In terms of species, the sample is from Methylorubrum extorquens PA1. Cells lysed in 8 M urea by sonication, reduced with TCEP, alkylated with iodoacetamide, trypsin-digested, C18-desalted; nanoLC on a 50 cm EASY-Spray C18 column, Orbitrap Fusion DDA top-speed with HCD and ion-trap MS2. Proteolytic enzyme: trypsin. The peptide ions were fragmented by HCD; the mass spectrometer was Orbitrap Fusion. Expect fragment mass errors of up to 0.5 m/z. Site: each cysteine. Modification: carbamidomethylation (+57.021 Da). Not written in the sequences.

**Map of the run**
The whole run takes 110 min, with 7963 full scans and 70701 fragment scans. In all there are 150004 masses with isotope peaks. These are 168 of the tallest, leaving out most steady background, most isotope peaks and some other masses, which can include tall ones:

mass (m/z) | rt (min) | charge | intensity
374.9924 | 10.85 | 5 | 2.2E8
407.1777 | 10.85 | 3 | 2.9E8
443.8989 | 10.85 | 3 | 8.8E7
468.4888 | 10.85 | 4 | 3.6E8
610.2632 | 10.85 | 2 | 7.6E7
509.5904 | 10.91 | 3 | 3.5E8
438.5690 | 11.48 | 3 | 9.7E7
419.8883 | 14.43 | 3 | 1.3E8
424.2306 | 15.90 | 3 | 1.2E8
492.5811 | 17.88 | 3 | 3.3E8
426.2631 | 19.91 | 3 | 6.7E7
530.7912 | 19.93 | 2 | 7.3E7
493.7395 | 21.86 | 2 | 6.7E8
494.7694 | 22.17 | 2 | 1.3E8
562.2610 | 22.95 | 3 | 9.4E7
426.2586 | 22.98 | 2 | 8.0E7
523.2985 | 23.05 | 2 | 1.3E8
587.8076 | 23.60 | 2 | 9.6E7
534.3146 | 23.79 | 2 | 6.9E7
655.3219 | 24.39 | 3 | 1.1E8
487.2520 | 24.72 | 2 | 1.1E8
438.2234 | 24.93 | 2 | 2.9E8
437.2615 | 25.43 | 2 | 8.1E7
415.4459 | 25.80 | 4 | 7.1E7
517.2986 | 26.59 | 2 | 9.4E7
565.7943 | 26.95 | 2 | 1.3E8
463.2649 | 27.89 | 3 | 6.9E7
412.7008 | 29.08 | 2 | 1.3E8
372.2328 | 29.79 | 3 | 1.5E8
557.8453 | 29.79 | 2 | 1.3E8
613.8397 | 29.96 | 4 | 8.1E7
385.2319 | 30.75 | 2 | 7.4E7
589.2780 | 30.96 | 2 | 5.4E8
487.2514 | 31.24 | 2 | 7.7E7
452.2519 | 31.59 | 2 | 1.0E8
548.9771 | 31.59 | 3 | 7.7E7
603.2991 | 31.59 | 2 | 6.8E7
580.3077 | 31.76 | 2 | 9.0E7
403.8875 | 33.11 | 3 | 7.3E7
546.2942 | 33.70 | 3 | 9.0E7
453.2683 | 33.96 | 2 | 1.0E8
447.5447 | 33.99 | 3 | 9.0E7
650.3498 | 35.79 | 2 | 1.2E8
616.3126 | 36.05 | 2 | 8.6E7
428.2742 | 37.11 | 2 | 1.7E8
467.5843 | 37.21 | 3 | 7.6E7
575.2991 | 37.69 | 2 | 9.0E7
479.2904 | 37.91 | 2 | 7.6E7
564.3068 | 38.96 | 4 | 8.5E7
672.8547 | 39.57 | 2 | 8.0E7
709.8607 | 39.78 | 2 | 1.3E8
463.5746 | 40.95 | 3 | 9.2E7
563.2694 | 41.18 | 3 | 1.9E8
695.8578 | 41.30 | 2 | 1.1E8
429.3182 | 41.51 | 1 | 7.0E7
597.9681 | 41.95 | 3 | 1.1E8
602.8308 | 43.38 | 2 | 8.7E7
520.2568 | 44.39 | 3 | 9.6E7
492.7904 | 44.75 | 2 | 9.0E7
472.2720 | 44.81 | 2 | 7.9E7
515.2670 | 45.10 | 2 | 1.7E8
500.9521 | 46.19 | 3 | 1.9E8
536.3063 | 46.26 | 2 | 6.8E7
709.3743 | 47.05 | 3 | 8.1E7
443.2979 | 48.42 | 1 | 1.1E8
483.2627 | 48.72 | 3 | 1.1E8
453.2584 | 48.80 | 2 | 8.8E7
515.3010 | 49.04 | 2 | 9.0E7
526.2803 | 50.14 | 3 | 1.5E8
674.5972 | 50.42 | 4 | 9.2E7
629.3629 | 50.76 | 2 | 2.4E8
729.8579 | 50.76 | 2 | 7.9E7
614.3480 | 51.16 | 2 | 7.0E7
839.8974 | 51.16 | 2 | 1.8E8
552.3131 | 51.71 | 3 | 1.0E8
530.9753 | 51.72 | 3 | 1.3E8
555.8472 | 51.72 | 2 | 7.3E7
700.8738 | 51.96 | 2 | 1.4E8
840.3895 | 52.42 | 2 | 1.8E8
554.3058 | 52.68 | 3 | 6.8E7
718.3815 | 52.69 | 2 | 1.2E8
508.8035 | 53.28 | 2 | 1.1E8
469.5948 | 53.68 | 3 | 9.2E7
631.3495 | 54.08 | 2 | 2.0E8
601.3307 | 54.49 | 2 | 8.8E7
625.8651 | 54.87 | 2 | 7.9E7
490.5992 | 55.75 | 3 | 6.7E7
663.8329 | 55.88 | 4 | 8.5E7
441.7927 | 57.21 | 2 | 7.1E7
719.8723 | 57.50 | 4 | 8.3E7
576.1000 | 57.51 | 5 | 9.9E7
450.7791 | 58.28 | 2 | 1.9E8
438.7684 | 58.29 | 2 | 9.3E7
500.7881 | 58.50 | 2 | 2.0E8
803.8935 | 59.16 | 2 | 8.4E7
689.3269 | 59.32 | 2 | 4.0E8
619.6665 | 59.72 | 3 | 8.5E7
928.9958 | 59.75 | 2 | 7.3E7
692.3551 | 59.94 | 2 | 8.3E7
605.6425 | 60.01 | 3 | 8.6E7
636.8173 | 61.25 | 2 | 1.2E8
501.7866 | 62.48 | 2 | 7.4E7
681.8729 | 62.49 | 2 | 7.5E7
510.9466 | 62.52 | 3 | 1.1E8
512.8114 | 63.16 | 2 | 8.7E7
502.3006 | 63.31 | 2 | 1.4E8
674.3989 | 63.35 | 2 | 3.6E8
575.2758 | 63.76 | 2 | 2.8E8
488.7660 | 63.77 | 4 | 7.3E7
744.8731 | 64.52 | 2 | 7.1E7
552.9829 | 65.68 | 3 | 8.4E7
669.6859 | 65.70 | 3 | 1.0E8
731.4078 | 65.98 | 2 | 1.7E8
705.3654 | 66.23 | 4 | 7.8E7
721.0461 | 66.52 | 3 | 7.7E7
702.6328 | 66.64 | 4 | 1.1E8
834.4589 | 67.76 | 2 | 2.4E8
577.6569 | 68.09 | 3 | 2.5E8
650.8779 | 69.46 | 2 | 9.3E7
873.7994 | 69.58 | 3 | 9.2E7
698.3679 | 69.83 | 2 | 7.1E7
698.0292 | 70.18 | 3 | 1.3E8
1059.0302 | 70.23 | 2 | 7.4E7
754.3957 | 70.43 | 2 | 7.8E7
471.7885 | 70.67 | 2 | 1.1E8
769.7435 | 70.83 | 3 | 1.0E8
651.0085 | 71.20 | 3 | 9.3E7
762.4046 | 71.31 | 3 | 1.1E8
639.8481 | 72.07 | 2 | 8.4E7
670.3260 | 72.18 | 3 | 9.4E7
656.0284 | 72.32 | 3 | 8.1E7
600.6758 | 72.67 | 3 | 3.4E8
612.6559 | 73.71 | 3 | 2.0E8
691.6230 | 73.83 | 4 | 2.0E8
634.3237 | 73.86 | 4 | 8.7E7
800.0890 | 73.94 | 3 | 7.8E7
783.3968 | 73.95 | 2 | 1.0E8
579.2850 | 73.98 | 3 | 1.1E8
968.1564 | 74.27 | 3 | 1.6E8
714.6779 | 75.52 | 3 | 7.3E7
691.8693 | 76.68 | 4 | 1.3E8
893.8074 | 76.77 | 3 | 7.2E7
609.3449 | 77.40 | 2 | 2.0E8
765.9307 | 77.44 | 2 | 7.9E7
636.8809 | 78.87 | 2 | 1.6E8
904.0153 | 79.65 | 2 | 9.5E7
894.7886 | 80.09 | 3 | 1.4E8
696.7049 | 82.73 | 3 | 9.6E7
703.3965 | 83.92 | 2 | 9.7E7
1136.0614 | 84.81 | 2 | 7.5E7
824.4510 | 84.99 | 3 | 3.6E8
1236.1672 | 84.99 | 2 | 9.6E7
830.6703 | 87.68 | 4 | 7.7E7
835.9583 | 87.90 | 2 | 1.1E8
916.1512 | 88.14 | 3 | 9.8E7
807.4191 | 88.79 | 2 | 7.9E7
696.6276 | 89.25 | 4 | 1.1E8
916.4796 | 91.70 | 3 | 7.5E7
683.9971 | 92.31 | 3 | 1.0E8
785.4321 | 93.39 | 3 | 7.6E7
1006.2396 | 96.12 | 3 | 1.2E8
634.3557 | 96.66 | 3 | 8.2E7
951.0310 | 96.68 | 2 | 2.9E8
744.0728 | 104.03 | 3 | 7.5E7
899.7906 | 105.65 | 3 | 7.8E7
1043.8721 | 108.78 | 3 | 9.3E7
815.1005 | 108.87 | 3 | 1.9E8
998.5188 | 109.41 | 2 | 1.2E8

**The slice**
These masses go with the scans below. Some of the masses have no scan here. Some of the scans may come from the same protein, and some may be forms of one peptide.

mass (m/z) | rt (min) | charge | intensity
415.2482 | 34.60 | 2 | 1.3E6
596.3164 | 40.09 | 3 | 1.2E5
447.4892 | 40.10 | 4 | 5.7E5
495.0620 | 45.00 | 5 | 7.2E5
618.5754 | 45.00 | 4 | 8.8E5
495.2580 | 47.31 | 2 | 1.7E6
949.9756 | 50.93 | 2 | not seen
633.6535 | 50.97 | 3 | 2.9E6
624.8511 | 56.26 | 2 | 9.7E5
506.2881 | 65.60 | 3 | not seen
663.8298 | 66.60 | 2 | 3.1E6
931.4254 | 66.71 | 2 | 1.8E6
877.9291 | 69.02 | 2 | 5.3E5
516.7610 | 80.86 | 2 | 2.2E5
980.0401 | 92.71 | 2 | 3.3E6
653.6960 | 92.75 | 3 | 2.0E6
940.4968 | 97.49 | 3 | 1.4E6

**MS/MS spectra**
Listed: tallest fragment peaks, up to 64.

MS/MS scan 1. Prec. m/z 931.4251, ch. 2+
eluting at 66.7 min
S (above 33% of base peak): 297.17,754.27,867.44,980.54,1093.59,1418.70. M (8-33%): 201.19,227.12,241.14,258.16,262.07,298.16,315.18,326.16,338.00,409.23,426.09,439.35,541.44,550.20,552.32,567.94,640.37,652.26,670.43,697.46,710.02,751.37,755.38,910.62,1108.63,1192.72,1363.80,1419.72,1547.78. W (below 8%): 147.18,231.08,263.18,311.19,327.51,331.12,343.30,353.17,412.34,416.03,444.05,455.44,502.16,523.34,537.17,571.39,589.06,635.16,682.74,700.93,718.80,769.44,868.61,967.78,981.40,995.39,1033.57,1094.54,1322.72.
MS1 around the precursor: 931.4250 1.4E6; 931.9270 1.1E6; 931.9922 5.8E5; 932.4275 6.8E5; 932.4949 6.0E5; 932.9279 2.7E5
Leading candidate: EGQEPEVLLIGCCDSR (98%)
Protein: Carbonic anhydrase (BK022_14205, A0A1S1P8B6, Methylorubrum extorquens)
Fragment annotation:
* 262.07 = y(2)
* 297.17 = b(3)-H2O
* 315.18 = b(3)
* 426.09 = b(4)-H2O
* 523.34 = b(5)-H2O
* 537.17 = y(4)
* 541.44 = b(5)
* 652.26 = b(6)-H2O
* 670.43 = b(6)
* 697.46 = y(5)
* 700.93 = y(12)-H2O^2
* 710.02 = y(12)^2
* 751.37 = b(7)-H2O
* 754.27 = y(6)
* 755.38 = y(6)+i
* 769.44 = b(7)
* 867.44 = y(7)
* 868.61 = y(7)+i
* 980.54 = y(8)
* 981.40 = y(8)+i
* 1093.59 = y(9)
* 1094.54 = y(9)+i
* 1108.63 = b(10)
* 1192.72 = y(10)
* 1418.70 = y(12)
* 1419.72 = y(12)+i
* 1547.78 = y(13)

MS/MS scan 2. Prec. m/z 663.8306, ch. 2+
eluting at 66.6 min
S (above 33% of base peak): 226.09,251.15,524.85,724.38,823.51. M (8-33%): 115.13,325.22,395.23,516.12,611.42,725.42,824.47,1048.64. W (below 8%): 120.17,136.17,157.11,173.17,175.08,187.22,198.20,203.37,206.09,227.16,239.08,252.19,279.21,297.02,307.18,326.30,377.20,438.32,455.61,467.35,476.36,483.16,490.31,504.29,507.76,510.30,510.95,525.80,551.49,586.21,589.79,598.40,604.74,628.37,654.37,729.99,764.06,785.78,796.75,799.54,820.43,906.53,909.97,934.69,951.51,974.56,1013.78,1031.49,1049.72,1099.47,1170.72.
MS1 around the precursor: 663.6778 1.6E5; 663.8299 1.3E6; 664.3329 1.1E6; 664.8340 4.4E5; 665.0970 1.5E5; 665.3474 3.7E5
Leading candidate: MFPQVLTDGYR (99%)
Protein: Carbonic anhydrase (BK022_14205, A0A1S1P8B6, Methylorubrum extorquens)
Fragment annotation:
* 120.17 = Imm-F
* 136.17 = Imm-Y
* 157.11 = y(1)-H2O
* 175.08 = y(1)
* 251.15 = a(2)
* 279.21 = b(2)
* 377.20 = y(3)-H2O
* 395.23 = y(3)
* 504.29 = b(4)
* 510.30 = y(4)
* 516.12 = y(9)-H2O^2
* 524.85 = y(9)^2
* 598.40 = y(10)^2
* 611.42 = y(5)
* 724.38 = y(6)
* 725.42 = y(6)+i
* 799.54 = b(7)-H2O
* 823.51 = y(7)
* 824.47 = y(7)+i
* 951.51 = y(8)
* 1031.49 = y(9)-NH3
* 1048.64 = y(9)
* 1049.72 = y(9)+i

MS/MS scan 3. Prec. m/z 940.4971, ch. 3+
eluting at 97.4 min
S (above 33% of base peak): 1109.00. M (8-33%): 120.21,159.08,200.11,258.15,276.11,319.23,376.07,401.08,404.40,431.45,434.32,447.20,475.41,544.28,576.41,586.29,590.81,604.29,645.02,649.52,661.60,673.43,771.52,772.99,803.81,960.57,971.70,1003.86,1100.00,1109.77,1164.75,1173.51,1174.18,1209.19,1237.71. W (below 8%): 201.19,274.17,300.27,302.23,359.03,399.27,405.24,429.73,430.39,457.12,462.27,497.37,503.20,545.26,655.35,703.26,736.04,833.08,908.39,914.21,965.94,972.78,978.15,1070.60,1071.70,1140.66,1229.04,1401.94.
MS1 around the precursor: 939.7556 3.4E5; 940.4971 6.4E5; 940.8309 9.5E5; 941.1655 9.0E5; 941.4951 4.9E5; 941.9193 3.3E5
Leading candidate: AAGFGAEPLSSGNFIGSWVSLVQPATKK (90%)
Protein: Carbonic anhydrase (BK022_14205, A0A1S1P8B6, Methylorubrum extorquens)
Fragment annotation:
* 120.21 = Imm-F
* 159.08 = Imm-W
* 200.11 = b(3)
* 258.15 = y(2)-NH3
* 319.23 = a(4)
* 404.40 = b(5)
* 430.39 = y(4)-NH3
* 447.20 = y(4)
* 457.12 = b(6)-H2O
* 475.41 = b(6)
* 544.28 = y(5)
* 545.26 = y(5)+i
* 586.29 = b(7)-H2O
* 604.29 = b(7)
* 645.02 = b(14)-H2O^2
* 655.35 = y(6)-NH3
* 673.43 = a(8)
* 771.52 = y(7)
* 971.70 = y(9)
* 972.78 = y(9)+i
* 1003.86 = y(19)^2
* 1070.60 = y(10)
* 1109.00 = y(21)^2
* 1173.51 = y(22)^2

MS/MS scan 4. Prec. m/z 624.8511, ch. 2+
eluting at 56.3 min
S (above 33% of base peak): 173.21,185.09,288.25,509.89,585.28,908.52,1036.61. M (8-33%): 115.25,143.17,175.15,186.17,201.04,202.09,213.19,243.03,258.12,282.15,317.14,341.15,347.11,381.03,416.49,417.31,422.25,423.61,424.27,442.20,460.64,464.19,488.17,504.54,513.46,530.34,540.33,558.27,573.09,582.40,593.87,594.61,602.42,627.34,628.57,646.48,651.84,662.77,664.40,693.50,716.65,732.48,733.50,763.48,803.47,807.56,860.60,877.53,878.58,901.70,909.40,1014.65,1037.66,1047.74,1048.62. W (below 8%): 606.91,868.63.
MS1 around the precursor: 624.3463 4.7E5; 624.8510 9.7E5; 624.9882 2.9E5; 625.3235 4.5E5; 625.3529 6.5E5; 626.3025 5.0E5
Leading candidate: LVQTNYLELR (99%)
Protein: Uncharacterized protein (TK0001_5815, A0A2N9AYH6, Methylorubrum extorquens)
Fragment annotation:
* 175.15 = y(1)
* 185.09 = a(2)
* 213.19 = b(2)
* 288.25 = y(2)
* 341.15 = b(3)
* 417.31 = y(3)
* 424.27 = b(4)-H2O
* 442.20 = b(4)
* 509.89 = y(8)-H2O^2
* 530.34 = y(4)
* 693.50 = y(5)
* 807.56 = y(6)
* 908.52 = y(7)
* 909.40 = y(7)+i
* 1036.61 = y(8)
* 1037.66 = y(8)+i

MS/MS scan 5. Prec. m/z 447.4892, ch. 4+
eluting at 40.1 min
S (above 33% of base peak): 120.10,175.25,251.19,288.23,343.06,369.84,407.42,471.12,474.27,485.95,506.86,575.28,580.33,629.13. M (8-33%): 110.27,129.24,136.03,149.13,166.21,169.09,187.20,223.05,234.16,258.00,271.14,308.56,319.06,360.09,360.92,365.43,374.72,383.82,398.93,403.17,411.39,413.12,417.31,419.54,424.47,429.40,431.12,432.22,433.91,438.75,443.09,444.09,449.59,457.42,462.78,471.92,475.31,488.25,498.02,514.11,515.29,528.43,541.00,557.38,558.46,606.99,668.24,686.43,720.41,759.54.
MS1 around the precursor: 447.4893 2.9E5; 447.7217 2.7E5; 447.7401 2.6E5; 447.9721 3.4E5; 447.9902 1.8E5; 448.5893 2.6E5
Leading candidate: LHLHGAHFGIETGELR (99%)
Protein: Carbonic anhydrase (BK022_14205, A0A1S1P8B6, Methylorubrum extorquens)
Fragment annotation:
* 120.10 = Imm-F
* 175.25 = y(1)
* 251.19 = b(2)
* 288.23 = y(2)
* 383.82 = b(7)^2
* 417.31 = y(3)
* 443.09 = prec-H2O^4
* 457.42 = b(8)^2
* 474.27 = y(4)
* 475.31 = y(4)+i
* 485.95 = b(9)^2
* 557.38 = y(5)-H2O
* 575.28 = y(5)

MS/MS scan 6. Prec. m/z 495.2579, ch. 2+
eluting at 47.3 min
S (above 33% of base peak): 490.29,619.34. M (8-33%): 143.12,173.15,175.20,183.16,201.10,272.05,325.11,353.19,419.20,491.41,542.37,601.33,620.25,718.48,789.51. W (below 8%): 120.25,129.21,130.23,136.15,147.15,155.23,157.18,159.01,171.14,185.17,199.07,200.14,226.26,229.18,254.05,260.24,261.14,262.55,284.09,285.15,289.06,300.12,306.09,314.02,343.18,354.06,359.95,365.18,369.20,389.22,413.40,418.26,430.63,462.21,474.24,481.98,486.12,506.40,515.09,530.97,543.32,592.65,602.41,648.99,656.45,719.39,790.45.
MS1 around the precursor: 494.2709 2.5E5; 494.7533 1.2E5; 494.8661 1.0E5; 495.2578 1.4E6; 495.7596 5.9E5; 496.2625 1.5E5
Leading candidate: EAAVEALMR (99%)
Protein: Putative transcriptional regulator, TetR family (KEC54_21235, A0A1P8QQF8, Methylorubrum extorquens)
Fragment annotation:
* 157.18 = y(1)-H2O
* 173.15 = a(2)
* 175.20 = y(1)
* 183.16 = b(2)-H2O
* 201.10 = b(2)
* 254.05 = b(3)-H2O
* 272.05 = b(3)
* 306.09 = y(2)
* 353.19 = b(4)-H2O
* 354.06 = b(4)-H2O+i
* 419.20 = y(3)
* 490.29 = y(4)
* 491.41 = y(4)+i
* 601.33 = y(5)-H2O
* 619.34 = y(5)
* 620.25 = y(5)+i
* 718.48 = y(6)
* 719.39 = y(6)+i
* 789.51 = y(7)
* 790.45 = y(7)+i

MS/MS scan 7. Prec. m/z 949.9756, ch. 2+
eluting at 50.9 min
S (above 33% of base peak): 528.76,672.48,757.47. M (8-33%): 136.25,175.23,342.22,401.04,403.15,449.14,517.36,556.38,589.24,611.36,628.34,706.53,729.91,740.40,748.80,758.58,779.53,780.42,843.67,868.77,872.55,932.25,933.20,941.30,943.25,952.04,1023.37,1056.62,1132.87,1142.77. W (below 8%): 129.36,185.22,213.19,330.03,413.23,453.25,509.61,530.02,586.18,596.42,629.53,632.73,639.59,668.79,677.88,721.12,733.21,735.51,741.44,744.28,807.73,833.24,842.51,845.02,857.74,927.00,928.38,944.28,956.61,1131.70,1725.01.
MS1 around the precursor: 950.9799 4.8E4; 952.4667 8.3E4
Leading candidate: VLEVDTADLADEPARER (99%)
Protein: Putative transcriptional regulator, TetR family (KEC54_21235, A0A1P8QQF8, Methylorubrum extorquens)
Fragment annotation:
* 175.23 = y(1)
* 185.22 = a(2)
* 213.19 = b(2)
* 342.22 = b(3)
* 413.23 = a(4)
* 528.76 = y(9)^2
* 556.38 = b(5)
* 611.36 = y(5)-NH3
* 628.34 = y(5)
* 639.59 = b(6)-H2O
* 672.48 = y(12)^2
* 729.91 = y(13)^2
* 740.40 = y(6)-NH3
* 757.47 = y(6)
* 758.58 = y(6)+i
* 779.53 = y(14)^2
* 843.67 = b(8)
* 872.55 = y(7)
* 941.30 = prec-H2O^2
* 943.25 = y(8)
* 944.28 = y(8)+i
* 956.61 = b(9)
* 1056.62 = y(9)
* 1142.77 = b(11)
* 1725.01 = b(16)

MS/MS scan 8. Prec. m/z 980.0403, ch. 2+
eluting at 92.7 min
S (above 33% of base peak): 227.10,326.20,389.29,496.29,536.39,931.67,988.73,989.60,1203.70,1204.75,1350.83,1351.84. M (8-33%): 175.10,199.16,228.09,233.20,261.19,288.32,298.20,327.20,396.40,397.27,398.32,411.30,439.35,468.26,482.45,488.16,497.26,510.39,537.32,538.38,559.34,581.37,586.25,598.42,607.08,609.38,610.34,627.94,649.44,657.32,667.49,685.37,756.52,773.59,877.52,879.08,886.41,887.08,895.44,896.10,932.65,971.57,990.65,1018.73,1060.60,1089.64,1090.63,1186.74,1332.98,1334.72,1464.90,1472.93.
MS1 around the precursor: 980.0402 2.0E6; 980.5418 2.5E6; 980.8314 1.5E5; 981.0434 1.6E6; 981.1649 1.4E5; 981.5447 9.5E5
Leading candidate: VAPEVIFNTGPGQIFTIR (99%)
Protein: Carbonic anhydrase (BK022_14205, A0A1S1P8B6, Methylorubrum extorquens)
Fragment annotation:
* 175.10 = y(1)
* 288.32 = y(2)
* 389.29 = y(3)
* 397.27 = b(4)
* 468.26 = a(5)
* 496.29 = b(5)
* 497.26 = b(5)+i
* 536.39 = y(4)
* 581.37 = a(6)
* 609.38 = b(6)
* 649.44 = y(5)
* 756.52 = b(7)
* 895.44 = y(16)^2
* 931.67 = y(8)
* 932.65 = y(8)+i
* 988.73 = y(9)
* 989.60 = y(9)+i
* 1089.64 = y(10)
* 1203.70 = y(11)
* 1350.83 = y(12)
* 1351.84 = y(12)+i

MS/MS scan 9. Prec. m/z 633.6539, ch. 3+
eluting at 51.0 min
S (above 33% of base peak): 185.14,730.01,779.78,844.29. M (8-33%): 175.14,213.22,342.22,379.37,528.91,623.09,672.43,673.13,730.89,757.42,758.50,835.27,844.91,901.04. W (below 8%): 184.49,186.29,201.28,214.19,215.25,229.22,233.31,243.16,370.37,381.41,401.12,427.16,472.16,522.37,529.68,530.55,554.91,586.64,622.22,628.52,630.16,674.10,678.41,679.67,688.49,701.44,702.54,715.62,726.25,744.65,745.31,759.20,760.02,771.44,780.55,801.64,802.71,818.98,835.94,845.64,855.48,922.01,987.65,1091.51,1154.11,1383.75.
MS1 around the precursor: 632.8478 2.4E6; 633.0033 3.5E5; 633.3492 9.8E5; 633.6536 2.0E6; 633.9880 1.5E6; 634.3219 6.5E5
The same neutral mass as scan 7, in a different charge state and at about the same time. Recurring here: scan 7's b(3), y(1), y(5), y(6), y(9)^2, y(12)^2, y(13)^2 and y(14)^2.
Leading candidate: VLEVDTADLADEPARER (99%)
Protein: Putative transcriptional regulator, TetR family (KEC54_21235, A0A1P8QQF8, Methylorubrum extorquens)
Fragment annotation:
* 175.14 = y(1)
* 185.14 = a(2)
* 213.22 = b(2)
* 342.22 = b(3)
* 379.37 = y(6)^2
* 472.16 = y(8)^2
* 528.91 = y(9)^2
* 628.52 = y(5)
* 672.43 = y(12)^2
* 730.01 = y(13)^2
* 757.42 = y(6)
* 779.78 = y(14)^2
* 835.27 = y(15)-H2O^2 or y(15)-NH3^2
* 844.29 = y(15)^2
* 855.48 = y(7)-NH3

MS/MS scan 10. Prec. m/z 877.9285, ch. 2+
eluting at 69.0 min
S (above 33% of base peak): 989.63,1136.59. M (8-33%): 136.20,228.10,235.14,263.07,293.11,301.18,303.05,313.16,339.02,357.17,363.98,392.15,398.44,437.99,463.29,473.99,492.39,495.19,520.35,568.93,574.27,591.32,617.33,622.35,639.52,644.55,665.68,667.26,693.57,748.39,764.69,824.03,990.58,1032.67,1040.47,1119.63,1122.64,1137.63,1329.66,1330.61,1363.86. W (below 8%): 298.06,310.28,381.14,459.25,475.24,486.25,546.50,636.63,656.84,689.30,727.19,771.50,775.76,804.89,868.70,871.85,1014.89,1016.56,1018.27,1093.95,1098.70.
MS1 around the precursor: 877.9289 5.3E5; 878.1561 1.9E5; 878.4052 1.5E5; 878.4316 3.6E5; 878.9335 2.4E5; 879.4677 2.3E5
Leading candidate: VYEAGVFPAQFGADAGR (99%)
Protein: Uncharacterized protein (TK0001_5815, A0A2N9AYH6, Methylorubrum extorquens)
Fragment annotation:
* 136.20 = Imm-Y
* 235.14 = a(2)
* 263.07 = b(2)
* 303.05 = y(3)
* 392.15 = b(3)
* 437.99 = y(9)-H2O^2
* 463.29 = b(4)
* 492.39 = a(5)
* 520.35 = b(5)
* 546.50 = y(6)
* 568.93 = y(11)^2
* 591.32 = a(6)
* 693.57 = y(7)
* 748.39 = b(7)-H2O
* 989.63 = y(10)
* 990.58 = y(10)+i
* 1119.63 = y(11)-NH3
* 1136.59 = y(11)
* 1137.63 = y(11)+i
* 1363.86 = y(14)

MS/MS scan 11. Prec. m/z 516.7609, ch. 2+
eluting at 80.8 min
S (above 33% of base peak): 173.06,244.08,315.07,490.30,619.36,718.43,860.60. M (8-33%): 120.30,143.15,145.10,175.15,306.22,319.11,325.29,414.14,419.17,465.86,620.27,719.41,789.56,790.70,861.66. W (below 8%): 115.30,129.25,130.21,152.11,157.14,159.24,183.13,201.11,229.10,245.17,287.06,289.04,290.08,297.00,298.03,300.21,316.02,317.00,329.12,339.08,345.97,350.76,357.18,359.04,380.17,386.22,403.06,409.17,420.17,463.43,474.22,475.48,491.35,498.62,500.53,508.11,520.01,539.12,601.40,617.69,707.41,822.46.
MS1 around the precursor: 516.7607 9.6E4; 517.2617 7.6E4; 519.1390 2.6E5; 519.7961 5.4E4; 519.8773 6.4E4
Against scan 6, the neutral mass is about 43.01 Da heavier. Recurring here: that scan's y(1), y(2), y(3), y(4), y(5), y(6) and y(7). Moved by the same mass: that scan's b(2) to 244.08, b(3) to 315.07.
Leading candidate: (+43.01)-EAAVEALMR (90%)
Protein: Putative transcriptional regulator, TetR family (KEC54_21235, A0A1P8QQF8, Methylorubrum extorquens)
Fragment annotation:
* 145.10 = a(1)
* 157.14 = y(1)-H2O
* 173.06 = b(1)
* 175.15 = y(1)
* 244.08 = b(2)
* 306.22 = y(2)
* 315.07 = b(3)
* 414.14 = b(4)
* 419.17 = y(3)
* 420.17 = y(3)+i
* 490.30 = y(4)
* 491.35 = y(4)+i
* 601.40 = y(5)-H2O
* 619.36 = y(5)
* 620.27 = y(5)+i
* 718.43 = y(6)
* 719.41 = y(6)+i
* 789.56 = y(7)
* 790.70 = y(7)+i
* 860.60 = y(8)
* 861.66 = y(8)+i

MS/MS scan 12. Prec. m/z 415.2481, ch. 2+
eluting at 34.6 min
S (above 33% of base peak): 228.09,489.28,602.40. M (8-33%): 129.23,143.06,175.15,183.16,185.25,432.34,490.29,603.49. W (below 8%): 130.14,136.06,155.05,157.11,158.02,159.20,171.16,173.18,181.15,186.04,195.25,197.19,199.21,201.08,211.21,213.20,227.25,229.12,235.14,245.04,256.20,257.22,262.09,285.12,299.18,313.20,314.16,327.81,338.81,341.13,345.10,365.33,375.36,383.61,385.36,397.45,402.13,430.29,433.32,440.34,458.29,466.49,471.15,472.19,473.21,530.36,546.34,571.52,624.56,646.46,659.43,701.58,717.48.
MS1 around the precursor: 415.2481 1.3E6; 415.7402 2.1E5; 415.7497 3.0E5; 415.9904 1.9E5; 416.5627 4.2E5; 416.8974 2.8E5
Leading candidate: GAVLGGLSR (99%)
Protein: Putative transcriptional regulator, TetR family (KEC54_21235, A0A1P8QQF8, Methylorubrum extorquens)
Fragment annotation:
* 129.23 = b(2)
* 157.11 = y(1)-H2O
* 175.15 = y(1)
* 228.09 = b(3)
* 262.09 = y(2)
* 375.36 = y(3)
* 432.34 = y(4)
* 433.32 = y(4)+i
* 489.28 = y(5)
* 490.29 = y(5)+i
* 602.40 = y(6)
* 603.49 = y(6)+i

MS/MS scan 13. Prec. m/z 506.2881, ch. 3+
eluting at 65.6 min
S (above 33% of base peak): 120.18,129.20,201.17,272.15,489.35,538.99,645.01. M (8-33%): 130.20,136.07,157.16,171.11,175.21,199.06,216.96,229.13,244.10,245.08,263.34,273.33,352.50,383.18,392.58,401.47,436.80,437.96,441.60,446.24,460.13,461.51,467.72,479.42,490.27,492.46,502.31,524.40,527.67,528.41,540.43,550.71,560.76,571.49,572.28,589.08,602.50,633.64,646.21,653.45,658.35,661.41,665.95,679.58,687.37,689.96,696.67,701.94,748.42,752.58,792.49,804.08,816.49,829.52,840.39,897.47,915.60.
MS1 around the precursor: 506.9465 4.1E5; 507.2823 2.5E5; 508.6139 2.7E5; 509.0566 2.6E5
Relative to scan 12, the neutral mass is about 687.36 Da heavier. Shared peaks include scan 12's y(1), y(5) and y(6). Shifted by that mass: scan 12's b(2) to 816.49 (b(8) here), b(3) to 915.60 (b(9) here).
Leading candidate: DLFPSKGAVLGGLSR (99%)
Protein: Putative transcriptional regulator, TetR family (KEC54_21235, A0A1P8QQF8, Methylorubrum extorquens)
Fragment annotation:
* 120.18 = Imm-F
* 157.16 = y(1)-H2O
* 175.21 = y(1)
* 201.17 = a(2)
* 229.13 = b(2)
* 479.42 = y(10)^2
* 489.35 = y(5)
* 490.27 = y(5)+i
* 571.49 = y(12)^2
* 602.50 = y(6)
* 645.01 = y(13)^2
* 816.49 = b(8)
* 829.52 = y(9)
* 915.60 = b(9)

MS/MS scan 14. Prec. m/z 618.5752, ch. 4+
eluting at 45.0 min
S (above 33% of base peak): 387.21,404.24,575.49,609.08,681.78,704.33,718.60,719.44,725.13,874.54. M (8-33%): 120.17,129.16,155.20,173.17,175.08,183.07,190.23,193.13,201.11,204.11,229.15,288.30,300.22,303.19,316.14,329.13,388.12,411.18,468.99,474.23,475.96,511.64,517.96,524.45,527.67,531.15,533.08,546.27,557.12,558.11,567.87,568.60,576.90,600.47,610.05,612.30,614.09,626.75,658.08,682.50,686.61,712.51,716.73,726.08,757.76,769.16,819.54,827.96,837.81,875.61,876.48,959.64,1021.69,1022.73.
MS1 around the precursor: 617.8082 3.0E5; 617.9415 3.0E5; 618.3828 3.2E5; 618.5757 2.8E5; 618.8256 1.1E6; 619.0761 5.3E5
Compared with scan 5, this peptide measures about 684.34 Da heavier. Recurring here: that scan's y(1), y(2), y(4) and y(5). Moved by the same mass, divided by the ion's charge: that scan's b(9)^2 to 827.96 (b(16)^2 here).
Leading candidate: EAVEAGKLHLHGAHFGIETGELR (99%)
Protein: Carbonic anhydrase (BK022_14205, A0A1S1P8B6, Methylorubrum extorquens)
Fragment annotation:
* 120.17 = Imm-F
* 173.17 = a(2)
* 175.08 = y(1)
* 183.07 = b(2)-H2O
* 201.11 = b(2)
* 288.30 = y(2)
* 300.22 = b(3)
* 411.18 = b(4)-H2O
* 474.23 = y(4)
* 557.12 = b(6)
* 575.49 = y(5)
* 681.78 = y(19)^3
* 704.33 = y(6)
* 712.51 = y(13)^2
* 725.13 = y(20)^3
* 769.16 = y(14)^2
* 827.96 = b(16)^2
* 837.81 = y(15)^2
* 874.54 = y(8)
* 875.61 = y(8)+i
* 1021.69 = y(9)

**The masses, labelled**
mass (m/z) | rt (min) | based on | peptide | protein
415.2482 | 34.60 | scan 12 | GAVLGGLSR | Putative transcriptional regulator, TetR family (A0A1P8QQF8)
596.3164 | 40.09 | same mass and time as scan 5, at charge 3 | LHLHGAHFGIETGELR | Carbonic anhydrase (A0A1S1P8B6)
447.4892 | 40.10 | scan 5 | LHLHGAHFGIETGELR | Carbonic anhydrase (A0A1S1P8B6)
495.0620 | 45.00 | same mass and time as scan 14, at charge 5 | EAVEAGKLHLHGAHFGIETGELR | Carbonic anhydrase (A0A1S1P8B6)
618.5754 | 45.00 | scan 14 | EAVEAGKLHLHGAHFGIETGELR | Carbonic anhydrase (A0A1S1P8B6)
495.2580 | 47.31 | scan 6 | EAAVEALMR | Putative transcriptional regulator, TetR family (A0A1P8QQF8)
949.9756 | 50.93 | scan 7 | VLEVDTADLADEPARER | Putative transcriptional regulator, TetR family (A0A1P8QQF8)
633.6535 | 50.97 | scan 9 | VLEVDTADLADEPARER | Putative transcriptional regulator, TetR family (A0A1P8QQF8)
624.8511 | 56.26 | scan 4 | LVQTNYLELR | Uncharacterized protein (A0A2N9AYH6)
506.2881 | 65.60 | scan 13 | DLFPSKGAVLGGLSR | Putative transcriptional regulator, TetR family (A0A1P8QQF8)
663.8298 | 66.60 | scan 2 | MFPQVLTDGYR | Carbonic anhydrase (A0A1S1P8B6)
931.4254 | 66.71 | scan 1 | EGQEPEVLLIGCCDSR | Carbonic anhydrase (A0A1S1P8B6)
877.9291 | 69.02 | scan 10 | VYEAGVFPAQFGADAGR | Uncharacterized protein (A0A2N9AYH6)
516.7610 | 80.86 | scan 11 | (+43.01)-EAAVEALMR | Putative transcriptional regulator, TetR family (A0A1P8QQF8)
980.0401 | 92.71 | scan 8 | VAPEVIFNTGPGQIFTIR | Carbonic anhydrase (A0A1S1P8B6)
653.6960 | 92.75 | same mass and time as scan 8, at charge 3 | VAPEVIFNTGPGQIFTIR | Carbonic anhydrase (A0A1S1P8B6)
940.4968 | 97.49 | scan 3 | AAGFGAEPLSSGNFIGSWVSLVQPATKK | Carbonic anhydrase (A0A1S1P8B6)

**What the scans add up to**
- Scans 1, 2, 3, 5, 8 and 14: 6 peptides of Carbonic anhydrase (BK022_14205, A0A1S1P8B6, Methylorubrum extorquens). These scans cover residues 1-11, 31-64, 111-138 and 175-197 of its 228 residues.
- Scans 4 and 10: 2 peptides of Uncharacterized protein (TK0001_5815, A0A2N9AYH6, Methylorubrum extorquens). These scans cover residues 41-57 and 107-116 of its 302 residues.
- Scans 6, 7, 9, 11, 12 and 13: 4 peptides of Putative transcriptional regulator, TetR family (KEC54_21235, A0A1P8QQF8, Methylorubrum extorquens). These scans cover residues 35-43, 71-85 and 91-107 of its 257 residues.